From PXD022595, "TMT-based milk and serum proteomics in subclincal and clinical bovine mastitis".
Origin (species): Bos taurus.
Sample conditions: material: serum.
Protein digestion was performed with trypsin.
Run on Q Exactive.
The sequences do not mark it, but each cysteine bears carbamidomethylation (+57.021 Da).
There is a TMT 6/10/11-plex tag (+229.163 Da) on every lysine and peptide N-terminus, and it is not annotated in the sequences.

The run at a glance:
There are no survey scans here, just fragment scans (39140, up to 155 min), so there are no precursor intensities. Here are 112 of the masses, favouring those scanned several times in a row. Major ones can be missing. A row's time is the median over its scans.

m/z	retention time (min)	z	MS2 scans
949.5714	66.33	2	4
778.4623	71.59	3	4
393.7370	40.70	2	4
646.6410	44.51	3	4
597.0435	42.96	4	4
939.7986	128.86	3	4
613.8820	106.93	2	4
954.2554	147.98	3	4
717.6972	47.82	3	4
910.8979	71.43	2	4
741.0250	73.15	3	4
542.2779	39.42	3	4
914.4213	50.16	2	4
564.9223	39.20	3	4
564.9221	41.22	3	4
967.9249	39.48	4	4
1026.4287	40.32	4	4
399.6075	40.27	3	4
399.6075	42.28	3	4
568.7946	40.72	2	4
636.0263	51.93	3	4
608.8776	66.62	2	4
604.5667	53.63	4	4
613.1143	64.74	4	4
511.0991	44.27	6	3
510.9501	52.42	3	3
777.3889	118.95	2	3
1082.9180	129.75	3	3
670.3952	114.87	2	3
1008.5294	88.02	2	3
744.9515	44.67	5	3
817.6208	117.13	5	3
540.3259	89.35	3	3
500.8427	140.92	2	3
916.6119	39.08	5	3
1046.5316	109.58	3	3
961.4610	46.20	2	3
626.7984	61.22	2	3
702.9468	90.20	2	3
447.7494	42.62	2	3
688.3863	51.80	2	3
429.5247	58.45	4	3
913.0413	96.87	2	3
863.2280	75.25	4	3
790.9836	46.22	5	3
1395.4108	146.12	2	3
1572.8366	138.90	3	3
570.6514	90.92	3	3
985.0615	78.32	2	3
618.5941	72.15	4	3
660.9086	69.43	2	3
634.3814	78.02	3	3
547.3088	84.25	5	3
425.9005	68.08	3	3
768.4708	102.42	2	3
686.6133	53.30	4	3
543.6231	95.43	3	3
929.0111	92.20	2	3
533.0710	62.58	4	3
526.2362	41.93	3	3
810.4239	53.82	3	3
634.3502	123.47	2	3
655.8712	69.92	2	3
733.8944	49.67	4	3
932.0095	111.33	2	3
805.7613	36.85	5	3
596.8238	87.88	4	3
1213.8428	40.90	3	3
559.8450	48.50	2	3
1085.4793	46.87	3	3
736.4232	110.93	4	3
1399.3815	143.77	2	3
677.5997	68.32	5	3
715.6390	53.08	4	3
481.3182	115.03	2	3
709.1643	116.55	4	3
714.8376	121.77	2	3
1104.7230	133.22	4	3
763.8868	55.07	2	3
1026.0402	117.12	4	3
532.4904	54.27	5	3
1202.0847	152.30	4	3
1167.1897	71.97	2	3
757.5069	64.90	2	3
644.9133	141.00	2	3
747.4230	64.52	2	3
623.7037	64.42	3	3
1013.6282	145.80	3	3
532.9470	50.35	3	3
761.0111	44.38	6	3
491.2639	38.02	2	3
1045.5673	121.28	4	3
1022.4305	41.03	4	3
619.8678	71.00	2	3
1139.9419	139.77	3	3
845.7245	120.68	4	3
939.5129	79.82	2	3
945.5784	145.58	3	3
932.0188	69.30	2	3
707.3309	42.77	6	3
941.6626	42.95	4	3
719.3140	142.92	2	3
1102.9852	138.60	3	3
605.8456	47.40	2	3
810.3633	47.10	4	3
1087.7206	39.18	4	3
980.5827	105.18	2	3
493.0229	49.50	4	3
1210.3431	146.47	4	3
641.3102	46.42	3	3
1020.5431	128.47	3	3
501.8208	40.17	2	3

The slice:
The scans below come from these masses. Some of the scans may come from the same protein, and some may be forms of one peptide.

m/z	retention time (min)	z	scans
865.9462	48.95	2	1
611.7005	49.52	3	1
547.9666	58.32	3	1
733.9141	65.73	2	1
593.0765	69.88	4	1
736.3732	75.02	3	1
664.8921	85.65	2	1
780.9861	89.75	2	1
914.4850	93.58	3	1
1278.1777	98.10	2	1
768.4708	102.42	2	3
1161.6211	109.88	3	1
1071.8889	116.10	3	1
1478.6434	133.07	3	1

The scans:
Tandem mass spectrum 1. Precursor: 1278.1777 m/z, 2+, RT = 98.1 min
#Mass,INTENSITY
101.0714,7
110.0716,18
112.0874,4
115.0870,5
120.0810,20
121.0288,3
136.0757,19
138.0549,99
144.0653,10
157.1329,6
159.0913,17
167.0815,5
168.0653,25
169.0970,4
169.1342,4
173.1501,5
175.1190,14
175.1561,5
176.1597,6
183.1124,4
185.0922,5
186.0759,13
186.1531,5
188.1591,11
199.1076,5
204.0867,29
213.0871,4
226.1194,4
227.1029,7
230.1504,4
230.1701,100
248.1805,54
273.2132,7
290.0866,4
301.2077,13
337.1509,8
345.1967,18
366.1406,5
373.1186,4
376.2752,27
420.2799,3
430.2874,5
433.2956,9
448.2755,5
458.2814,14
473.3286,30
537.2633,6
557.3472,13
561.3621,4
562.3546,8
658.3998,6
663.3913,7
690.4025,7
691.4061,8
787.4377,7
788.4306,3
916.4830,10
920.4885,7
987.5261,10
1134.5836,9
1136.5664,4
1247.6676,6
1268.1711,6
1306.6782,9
Match: DLVTEEAFLGITDQETEGK selected as M+2
ID confidence: 99%
Close rivals: none found
From: Mannose-binding protein C (MBL, O02659)
What each peak is:
cleaved tag 230.1701
y1 376.2752
F immonium 120.0810
b1 345.1967
b2 458.2814
b3 557.3472
b7 987.5261
b6 916.4830
y10 1306.6782
y2 433.2956
b8 1134.5836
Q immonium 101.0714
y4 663.3913
b5 787.4377
y6 920.4885
precursor-H2O++ 1268.1711
b9 1247.6676
b4 658.3998
a2 430.2874
y8 1136.5664

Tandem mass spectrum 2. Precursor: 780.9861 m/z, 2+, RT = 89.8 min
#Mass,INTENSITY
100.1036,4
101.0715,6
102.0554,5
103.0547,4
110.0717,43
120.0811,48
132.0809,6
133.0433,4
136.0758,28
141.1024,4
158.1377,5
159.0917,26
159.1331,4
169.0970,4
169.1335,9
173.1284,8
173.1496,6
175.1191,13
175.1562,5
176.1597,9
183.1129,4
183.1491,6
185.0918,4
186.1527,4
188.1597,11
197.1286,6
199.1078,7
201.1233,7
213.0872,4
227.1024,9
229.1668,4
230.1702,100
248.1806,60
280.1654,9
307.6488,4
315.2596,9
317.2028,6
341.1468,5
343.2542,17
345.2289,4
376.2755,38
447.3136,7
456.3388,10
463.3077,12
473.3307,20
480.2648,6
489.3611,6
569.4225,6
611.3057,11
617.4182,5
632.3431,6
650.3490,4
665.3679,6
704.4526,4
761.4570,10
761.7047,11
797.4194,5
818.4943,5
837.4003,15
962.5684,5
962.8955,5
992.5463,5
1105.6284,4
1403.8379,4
Match: LLLSSLEEAK
ID confidence: 90%
Close rivals: none found
From: Clusterin (CLU, P17697)
What each peak is:
cleaved tag 230.1702
y1 376.2755
b1 343.2542
b2 456.3388
a1 315.2596
y2 447.3136
b3 569.4225
y7 992.5463
E immonium 102.0554
y8 1105.6284

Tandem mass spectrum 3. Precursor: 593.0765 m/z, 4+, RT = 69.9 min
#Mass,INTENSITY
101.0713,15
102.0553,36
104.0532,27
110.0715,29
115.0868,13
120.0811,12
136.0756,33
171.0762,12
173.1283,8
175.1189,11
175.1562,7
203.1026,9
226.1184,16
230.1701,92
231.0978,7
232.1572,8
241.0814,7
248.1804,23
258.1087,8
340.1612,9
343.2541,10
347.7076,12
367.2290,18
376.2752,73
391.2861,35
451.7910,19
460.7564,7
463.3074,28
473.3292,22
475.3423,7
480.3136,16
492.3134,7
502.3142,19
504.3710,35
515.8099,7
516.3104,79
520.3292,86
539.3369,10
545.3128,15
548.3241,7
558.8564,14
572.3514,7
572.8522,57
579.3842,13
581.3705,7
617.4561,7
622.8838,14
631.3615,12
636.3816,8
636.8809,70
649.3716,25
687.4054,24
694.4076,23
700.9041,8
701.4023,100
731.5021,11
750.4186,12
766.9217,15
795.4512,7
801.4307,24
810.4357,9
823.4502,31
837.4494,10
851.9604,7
Match: ISDKELQEMSTEGSK
ID confidence: 99%
Close rivals: none found
From: Clusterin (CLU, P17697)
What each peak is:
b8++ 701.4023
cleaved tag 230.1701
y3 520.3292
b5++ 516.3104
y1 376.2752
b7++ 636.8809
b6++ 572.8522
E immonium 102.0553
y2 463.3074
M immonium 104.0532
y4 649.3716
b10-H2O++ 801.4307
b4++ 451.7910
y3-H2O 502.3142
b3 545.3128
Q immonium 101.0713
b9++ 766.9217
y4-H2O 631.3615
y5 750.4186
y6 837.4494
b1 343.2541
int. TE-CO 203.1026
b10++ 810.4357
int. QE 258.1087
y2++ 232.1572
b11-H2O++ 851.9604
int. TE 231.0978

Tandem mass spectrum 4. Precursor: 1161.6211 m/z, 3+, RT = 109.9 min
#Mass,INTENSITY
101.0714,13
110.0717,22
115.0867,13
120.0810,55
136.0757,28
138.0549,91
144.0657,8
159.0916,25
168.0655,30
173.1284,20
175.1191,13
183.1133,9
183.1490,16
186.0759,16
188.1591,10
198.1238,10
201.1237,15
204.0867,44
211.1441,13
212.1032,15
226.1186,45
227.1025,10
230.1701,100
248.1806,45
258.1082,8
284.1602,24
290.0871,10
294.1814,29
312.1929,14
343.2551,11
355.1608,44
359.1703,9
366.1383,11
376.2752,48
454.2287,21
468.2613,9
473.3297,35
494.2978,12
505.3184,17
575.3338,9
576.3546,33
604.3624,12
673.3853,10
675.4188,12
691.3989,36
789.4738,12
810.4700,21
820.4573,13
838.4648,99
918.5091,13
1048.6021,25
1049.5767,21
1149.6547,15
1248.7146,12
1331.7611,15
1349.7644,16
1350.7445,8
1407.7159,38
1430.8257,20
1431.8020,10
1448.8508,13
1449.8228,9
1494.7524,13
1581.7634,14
Match: LFNSFPITVTVPQEVSSPNFMENVAEK
ID confidence: 90%
Close rivals: none found
From: Clusterin (CLU, P17697)
What each peak is:
cleaved tag 230.1701
b5 838.4648
F immonium 120.0810
y1 376.2752
int. PQE 355.1608
y10 1407.7159
b4 691.3989
y3 576.3546
int. PIT-H2O 294.1814
b7 1048.6021
a5 810.4700
int. VPQE 454.2287
b11-H2O 1430.8257
y2 505.3184
b10 1349.7644
b8 1149.6547
b10-H2O 1331.7611
y12 1581.7634
int. PIT 312.1929
b11 1448.8508
y6 918.5091
Q immonium 101.0714
y11 1494.7524
b5-H2O 820.4573
y4 675.4188
y5 789.4738
b3 604.3624
b9 1248.7146
b1 343.2551
b11-NH3 1431.8020
b4-H2O 673.3853
int. PNF 359.1703

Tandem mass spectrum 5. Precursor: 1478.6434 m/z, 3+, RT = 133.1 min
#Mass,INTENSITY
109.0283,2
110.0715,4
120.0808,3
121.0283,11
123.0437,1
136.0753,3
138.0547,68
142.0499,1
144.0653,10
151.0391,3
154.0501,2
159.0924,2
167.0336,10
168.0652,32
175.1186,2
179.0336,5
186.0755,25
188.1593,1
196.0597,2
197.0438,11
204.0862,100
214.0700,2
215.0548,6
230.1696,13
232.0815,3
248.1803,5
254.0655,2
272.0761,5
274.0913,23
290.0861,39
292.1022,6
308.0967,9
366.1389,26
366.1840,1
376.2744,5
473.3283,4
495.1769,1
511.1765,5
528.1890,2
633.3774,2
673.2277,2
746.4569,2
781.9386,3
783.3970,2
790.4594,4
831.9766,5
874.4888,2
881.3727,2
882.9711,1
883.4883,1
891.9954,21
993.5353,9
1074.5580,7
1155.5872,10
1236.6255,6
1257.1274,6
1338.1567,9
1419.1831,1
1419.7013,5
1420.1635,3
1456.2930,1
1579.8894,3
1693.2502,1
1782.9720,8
Match: unidentified

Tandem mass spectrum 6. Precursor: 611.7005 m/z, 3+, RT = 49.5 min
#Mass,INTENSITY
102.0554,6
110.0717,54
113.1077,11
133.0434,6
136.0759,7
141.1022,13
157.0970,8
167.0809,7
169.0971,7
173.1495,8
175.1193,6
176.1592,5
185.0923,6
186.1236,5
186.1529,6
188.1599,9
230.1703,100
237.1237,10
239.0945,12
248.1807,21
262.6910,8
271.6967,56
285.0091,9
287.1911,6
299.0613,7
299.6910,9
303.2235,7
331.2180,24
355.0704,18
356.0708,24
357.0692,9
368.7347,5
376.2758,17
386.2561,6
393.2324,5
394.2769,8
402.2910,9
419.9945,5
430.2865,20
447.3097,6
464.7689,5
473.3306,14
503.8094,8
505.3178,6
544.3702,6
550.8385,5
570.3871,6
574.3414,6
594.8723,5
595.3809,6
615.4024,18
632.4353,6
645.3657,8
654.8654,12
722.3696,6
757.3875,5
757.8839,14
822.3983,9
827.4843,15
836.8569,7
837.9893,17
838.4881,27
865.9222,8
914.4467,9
Match: YQQKPGEAPK
ID confidence: 70%
Close rivals: none found
From: Ig-like domain-containing protein (A0AAA9RZA0), if the peptide is right
What each peak is:
cleaved tag 230.1703
y1 376.2758
y6 827.4843
y2 473.3306
b7++ 645.3657
b4++ 503.8094
Y immonium 136.0759
E immonium 102.0554
y3 544.3702
b1 393.2324

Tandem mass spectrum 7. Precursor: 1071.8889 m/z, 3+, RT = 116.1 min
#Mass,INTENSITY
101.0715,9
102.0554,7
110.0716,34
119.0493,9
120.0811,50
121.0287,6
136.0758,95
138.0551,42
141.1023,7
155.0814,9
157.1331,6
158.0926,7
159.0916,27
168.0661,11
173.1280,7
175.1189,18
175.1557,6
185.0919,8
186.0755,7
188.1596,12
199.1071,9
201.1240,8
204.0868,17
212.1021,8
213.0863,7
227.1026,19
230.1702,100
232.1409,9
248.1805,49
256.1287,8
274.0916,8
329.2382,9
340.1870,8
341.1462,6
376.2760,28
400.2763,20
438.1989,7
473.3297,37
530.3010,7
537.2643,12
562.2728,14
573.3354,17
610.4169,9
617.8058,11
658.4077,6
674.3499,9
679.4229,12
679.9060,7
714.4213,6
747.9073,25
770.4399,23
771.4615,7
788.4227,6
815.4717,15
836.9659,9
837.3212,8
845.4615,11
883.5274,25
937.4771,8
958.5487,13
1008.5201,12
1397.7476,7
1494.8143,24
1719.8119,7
Match: VAPICLPGTSSEYDPPENVLGLISGWGR
ID confidence: 90%
Close rivals: none found
From: Complement C1s subcomponent (C1S, Q0VCX1)
What each peak is:
cleaved tag 230.1702
Y immonium 136.0758
W immonium 159.0916
b6 883.5274
y14++ 747.9073
y14 1494.8143
b5 770.4399
b2 400.2763
y1 175.1189
y5 562.2728
y9 958.5487
int. PPENV 537.2643
y8 845.4615
b1 329.2382
b4 610.4169
y2 232.1409
int. PGT 256.1287
y1-NH3 158.0926
int. PPEN 438.1989
E immonium 102.0554
y13 1397.7476
int. PEN 341.1462

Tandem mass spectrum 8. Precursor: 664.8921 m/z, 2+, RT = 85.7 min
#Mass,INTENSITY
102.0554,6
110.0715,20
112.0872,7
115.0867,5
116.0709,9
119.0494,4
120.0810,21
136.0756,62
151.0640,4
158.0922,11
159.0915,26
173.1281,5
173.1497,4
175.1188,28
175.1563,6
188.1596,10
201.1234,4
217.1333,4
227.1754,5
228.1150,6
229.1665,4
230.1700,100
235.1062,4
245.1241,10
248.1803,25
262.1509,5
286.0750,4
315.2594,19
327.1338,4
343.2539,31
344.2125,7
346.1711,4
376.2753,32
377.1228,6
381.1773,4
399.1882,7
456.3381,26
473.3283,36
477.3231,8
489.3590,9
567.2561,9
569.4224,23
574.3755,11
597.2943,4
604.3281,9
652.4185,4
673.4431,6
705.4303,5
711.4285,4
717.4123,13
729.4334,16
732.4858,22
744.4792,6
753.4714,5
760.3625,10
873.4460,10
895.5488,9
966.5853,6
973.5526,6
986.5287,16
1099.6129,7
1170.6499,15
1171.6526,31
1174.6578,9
Match: LLIYYATSR
ID confidence: 99%
Close rivals: none found
From: Ig-like domain-containing protein (A0AAA9RZA0)
What each peak is:
cleaved tag 230.1700
Y immonium 136.0756
b1 343.2539
y1 175.1188
b2 456.3381
b3 569.4224
b4 732.4858
a1 315.2594
y8 986.5287
y1-NH3 158.0922
y6 760.3625
y2-NH3 245.1241
y7 873.4460
b5 895.5488
R-NH3 immonium 112.0872
b6 966.5853
y2 262.1509
y5 597.2943
y3-NH3 346.1711

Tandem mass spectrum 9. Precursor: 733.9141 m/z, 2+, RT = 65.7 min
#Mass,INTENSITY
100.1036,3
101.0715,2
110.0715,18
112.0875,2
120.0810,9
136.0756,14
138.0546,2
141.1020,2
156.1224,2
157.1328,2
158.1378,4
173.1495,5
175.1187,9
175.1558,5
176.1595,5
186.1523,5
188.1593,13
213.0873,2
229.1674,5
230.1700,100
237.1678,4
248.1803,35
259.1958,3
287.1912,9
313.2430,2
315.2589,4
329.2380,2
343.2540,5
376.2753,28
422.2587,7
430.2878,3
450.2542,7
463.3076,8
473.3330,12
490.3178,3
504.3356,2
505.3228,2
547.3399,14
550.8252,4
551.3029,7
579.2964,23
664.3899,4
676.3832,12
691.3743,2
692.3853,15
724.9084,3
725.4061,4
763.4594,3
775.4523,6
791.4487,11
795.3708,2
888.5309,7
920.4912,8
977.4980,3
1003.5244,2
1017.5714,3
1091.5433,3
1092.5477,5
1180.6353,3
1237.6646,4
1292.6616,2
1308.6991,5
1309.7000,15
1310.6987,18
Match: GYELVEGNK
ID confidence: 99%
Close rivals: none found
From: Complement C1r subcomponent (C1R, A0A3Q1MGP1)
What each peak is:
cleaved tag 230.1700
y1 376.2753
b3 579.2964
b4 692.3853
y3 547.3399
Y immonium 136.0756
y4 676.3832
b5 791.4487
b1 287.1912
b6 920.4912
a2 422.2587
b2 450.2542
y6 888.5309
a3 551.3029
y5 775.4523
precursor-NH3++ 725.4061
a4 664.3899
y2 490.3178
a5 763.4594
a1 259.1958
y7 1017.5714
precursor-H2O++ 724.9084
b8 1091.5433
y8 1180.6353

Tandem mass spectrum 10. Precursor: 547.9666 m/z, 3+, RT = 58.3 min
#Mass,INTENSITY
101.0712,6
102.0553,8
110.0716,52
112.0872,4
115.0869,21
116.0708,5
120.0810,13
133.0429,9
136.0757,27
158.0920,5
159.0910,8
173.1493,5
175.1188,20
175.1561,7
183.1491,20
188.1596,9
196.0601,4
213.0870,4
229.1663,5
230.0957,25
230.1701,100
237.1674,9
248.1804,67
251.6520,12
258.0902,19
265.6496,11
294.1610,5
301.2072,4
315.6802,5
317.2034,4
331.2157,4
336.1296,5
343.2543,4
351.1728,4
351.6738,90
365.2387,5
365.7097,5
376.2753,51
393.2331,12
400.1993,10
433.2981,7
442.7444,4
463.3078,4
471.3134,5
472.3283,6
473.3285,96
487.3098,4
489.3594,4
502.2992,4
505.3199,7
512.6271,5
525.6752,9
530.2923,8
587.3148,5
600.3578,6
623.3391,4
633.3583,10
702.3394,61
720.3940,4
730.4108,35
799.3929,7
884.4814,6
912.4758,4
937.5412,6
Match: YHGDPIPCPK
ID confidence: 99%
Close rivals: none found
From: Complement C1s subcomponent (C1S, Q0VCX1)
What each peak is:
cleaved tag 230.1701
y2 473.3285
b4++ 351.6738
b4 702.3394
H immonium 110.0716
y1 376.2753
y4 730.4108
Y immonium 136.0757
int. PC-CO 230.0957
int. PC 258.0902
b1 393.2331
b2++ 265.6496
b5++ 400.1993
y3 633.3583
C(cam) immonium 133.0429
y2++ 237.1674
b2 530.2923
b5 799.3929
a6 884.4814
y4++ 365.7097
a1 365.2387
b3 587.3148
b3++ 294.1610
b6 912.4758
a2 502.2992
int. DP 213.0870

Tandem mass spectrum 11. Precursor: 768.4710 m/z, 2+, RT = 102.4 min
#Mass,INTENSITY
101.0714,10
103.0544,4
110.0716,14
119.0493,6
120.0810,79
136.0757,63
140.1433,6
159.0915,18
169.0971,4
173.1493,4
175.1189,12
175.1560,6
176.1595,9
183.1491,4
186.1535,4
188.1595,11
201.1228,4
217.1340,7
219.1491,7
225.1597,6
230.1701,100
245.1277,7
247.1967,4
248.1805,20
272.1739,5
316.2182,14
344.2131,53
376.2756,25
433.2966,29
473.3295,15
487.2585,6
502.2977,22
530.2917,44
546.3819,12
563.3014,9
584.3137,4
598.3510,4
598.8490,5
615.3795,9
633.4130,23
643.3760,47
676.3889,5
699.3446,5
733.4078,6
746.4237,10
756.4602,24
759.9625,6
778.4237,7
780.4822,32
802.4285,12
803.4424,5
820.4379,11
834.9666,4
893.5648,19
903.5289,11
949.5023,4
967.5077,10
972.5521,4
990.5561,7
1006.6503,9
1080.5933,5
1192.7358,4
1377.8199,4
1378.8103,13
Match: NWLIFSLGK
ID confidence: 99%
Close rivals: none found
From: Mannose-binding protein C (MBL, O02659)
What each peak is:
cleaved tag 230.1701
F immonium 120.0810
b1 344.2131
b3 643.3760
b2 530.2917
y5 780.4822
y2 433.2966
y1 376.2756
b4 756.4602
y4 633.4130
a2 502.2977
y6 893.5648
W immonium 159.0915
a1 316.2182
y3 546.3819
b5 903.5289
y7 1006.6503
a3 615.3795
b6 990.5561
precursor-NH3++ 759.9625
y8 1192.7358
b6-H2O 972.5521
int. SL 201.1228

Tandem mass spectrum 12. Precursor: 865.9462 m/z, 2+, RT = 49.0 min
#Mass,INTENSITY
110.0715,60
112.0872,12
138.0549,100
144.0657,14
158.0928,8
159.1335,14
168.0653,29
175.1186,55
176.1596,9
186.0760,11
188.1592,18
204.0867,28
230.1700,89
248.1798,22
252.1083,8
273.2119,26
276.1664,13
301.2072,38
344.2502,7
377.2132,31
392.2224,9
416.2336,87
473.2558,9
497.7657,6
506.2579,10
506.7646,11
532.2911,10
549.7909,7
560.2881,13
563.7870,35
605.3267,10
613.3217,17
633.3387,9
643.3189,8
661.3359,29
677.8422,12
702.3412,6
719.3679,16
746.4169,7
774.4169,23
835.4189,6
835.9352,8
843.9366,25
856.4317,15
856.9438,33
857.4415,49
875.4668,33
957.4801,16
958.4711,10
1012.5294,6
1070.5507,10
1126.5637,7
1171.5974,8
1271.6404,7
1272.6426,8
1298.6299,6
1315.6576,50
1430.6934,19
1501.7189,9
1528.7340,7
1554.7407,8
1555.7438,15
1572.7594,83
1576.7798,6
Match: ADGSTITHNVETTR
ID confidence: 75%
Close rivals: none found
What each peak is:
cleaved tag 230.1700
b2 416.2336
H immonium 110.0715
y1 175.1186
y12 1315.6576
precursor-NH3++ 857.4415
b1 301.2072
b9++ 563.7870
b7 875.4668
precursor-H2O++ 856.9438
y3 377.2132
b5 661.3359
a1 273.2119
b6 774.4169
y13 1430.6934
b10++ 613.3217
y8 957.4801
y6 719.3679
y7 856.4317
y2 276.1664
b4 560.2881
b11++ 677.8422
R-NH3 immonium 112.0872
b8++ 506.7646
y4 506.2579
a4 532.2911
y5 605.3267
y9 1070.5507
b3 473.2558
a5 633.3387
int. HN 252.1083
b5-H2O 643.3189
y1-NH3 158.0928
y10 1171.5974
b9 1126.5637
b8 1012.5294
y12-NH3 1298.6299
y6-NH3 702.3412
b8-H2O++ 497.7657

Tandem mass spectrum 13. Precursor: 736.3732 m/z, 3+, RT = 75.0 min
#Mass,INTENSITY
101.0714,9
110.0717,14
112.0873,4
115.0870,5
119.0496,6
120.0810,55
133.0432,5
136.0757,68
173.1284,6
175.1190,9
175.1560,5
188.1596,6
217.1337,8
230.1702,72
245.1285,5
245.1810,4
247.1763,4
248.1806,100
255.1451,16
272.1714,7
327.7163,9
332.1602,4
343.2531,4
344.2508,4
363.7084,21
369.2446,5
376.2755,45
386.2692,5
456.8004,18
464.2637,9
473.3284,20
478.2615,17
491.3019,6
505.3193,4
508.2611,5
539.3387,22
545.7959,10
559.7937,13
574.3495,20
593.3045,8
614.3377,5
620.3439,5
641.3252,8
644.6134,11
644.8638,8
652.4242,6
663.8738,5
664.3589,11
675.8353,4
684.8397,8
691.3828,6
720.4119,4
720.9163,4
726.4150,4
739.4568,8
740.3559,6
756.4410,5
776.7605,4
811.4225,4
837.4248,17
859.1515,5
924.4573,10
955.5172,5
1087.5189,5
Match: RPQDTQYYSPFSSFPR selected as M+2
ID confidence: 99%
Close rivals: none found
From: Clusterin (CLU, P17697)
What each peak is:
cleaved tag 230.1702
Y immonium 136.0757
F immonium 120.0810
b4++ 363.7084
y7 837.4248
b6++ 478.2615
y2-NH3 255.1451
b7++ 559.7937
y8 924.4573
y1 175.1190
Q immonium 101.0714
y5 593.3045
b9++ 684.8397
b8++ 641.3252
y2 272.1714
y12++ 740.3559
b1 386.2692
y9 1087.5189
y4-NH3++ 245.1285
b6 955.5172
int. SPF 332.1602
b9-H2O++ 675.8353
b4 726.4150
R-NH3 immonium 112.0873

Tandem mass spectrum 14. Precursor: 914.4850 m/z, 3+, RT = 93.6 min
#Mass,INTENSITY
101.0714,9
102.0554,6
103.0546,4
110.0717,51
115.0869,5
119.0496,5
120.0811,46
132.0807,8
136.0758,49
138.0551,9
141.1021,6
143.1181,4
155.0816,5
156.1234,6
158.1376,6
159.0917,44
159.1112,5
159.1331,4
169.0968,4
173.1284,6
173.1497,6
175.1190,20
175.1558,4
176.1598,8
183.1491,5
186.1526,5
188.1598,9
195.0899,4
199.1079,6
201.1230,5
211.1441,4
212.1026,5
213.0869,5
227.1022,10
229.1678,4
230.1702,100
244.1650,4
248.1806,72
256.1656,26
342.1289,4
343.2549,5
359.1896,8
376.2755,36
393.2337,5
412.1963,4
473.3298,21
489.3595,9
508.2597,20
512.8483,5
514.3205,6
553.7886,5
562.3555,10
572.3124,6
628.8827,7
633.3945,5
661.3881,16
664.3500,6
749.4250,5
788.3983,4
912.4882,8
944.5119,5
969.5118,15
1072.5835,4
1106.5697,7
Match: LGNFPWQAYTNIHGPGGGALLGDR selected as M+1
ID confidence: 80%
Close rivals: none found
From: Complement C1r subcomponent (C1R, A0A3Q1MGP1), if the peptide is right
What each peak is:
cleaved tag 230.1702
H immonium 110.0717
Y immonium 136.0758
F immonium 120.0811
W immonium 159.0917
y1 175.1190
b4 661.3881
y11 969.5118
Q immonium 101.0714
y10 912.4882
y12 1106.5697
b3 514.3205
y12++ 553.7886
a4 633.3945
b1 343.2549
b6 944.5119
int. GPG 212.1026
int. PWQ 412.1963
b7 1072.5835

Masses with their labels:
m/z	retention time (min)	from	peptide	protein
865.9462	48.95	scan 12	ADGSTITHNVETTR (uncertain)	-
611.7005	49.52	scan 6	YQQKPGEAPK (uncertain)	Ig-like domain-containing protein (A0AAA9RZA0), if the peptide is right
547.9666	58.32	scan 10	YHGDPIPCPK	C1S
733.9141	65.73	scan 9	GYELVEGNK	C1R
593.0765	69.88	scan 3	ISDKELQEMSTEGSK	CLU
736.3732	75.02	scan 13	RPQDTQYYSPFSSFPR selected as M+2	CLU
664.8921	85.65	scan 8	LLIYYATSR	Ig-like domain-containing protein (A0AAA9RZA0)
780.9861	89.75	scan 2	LLLSSLEEAK	CLU
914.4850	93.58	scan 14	LGNFPWQAYTNIHGPGGGALLGDR selected as M+1 (uncertain)	C1R, if the peptide is right
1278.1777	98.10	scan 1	DLVTEEAFLGITDQETEGK selected as M+2	MBL
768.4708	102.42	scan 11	NWLIFSLGK	MBL
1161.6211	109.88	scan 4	LFNSFPITVTVPQEVSSPNFMENVAEK	CLU
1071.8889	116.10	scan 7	VAPICLPGTSSEYDPPENVLGLISGWGR	C1S
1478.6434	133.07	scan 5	no label	-

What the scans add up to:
- Scans 1 and 11: 2 peptides of Mannose-binding protein C (MBL, O02659). These scans cover residues 125-133 and 177-195 of its 249 residues.
- Scans 2, 3, 4 and 13: 4 peptides of Clusterin (CLU, P17697). These scans cover residues 20-34, 63-72, 193-208 and 401-427 of its 439 residues.
- Scans 7 and 10: 2 peptides of Complement C1s subcomponent (C1S, Q0VCX1). These scans cover residues 287-296 and 545-572 of its 689 residues.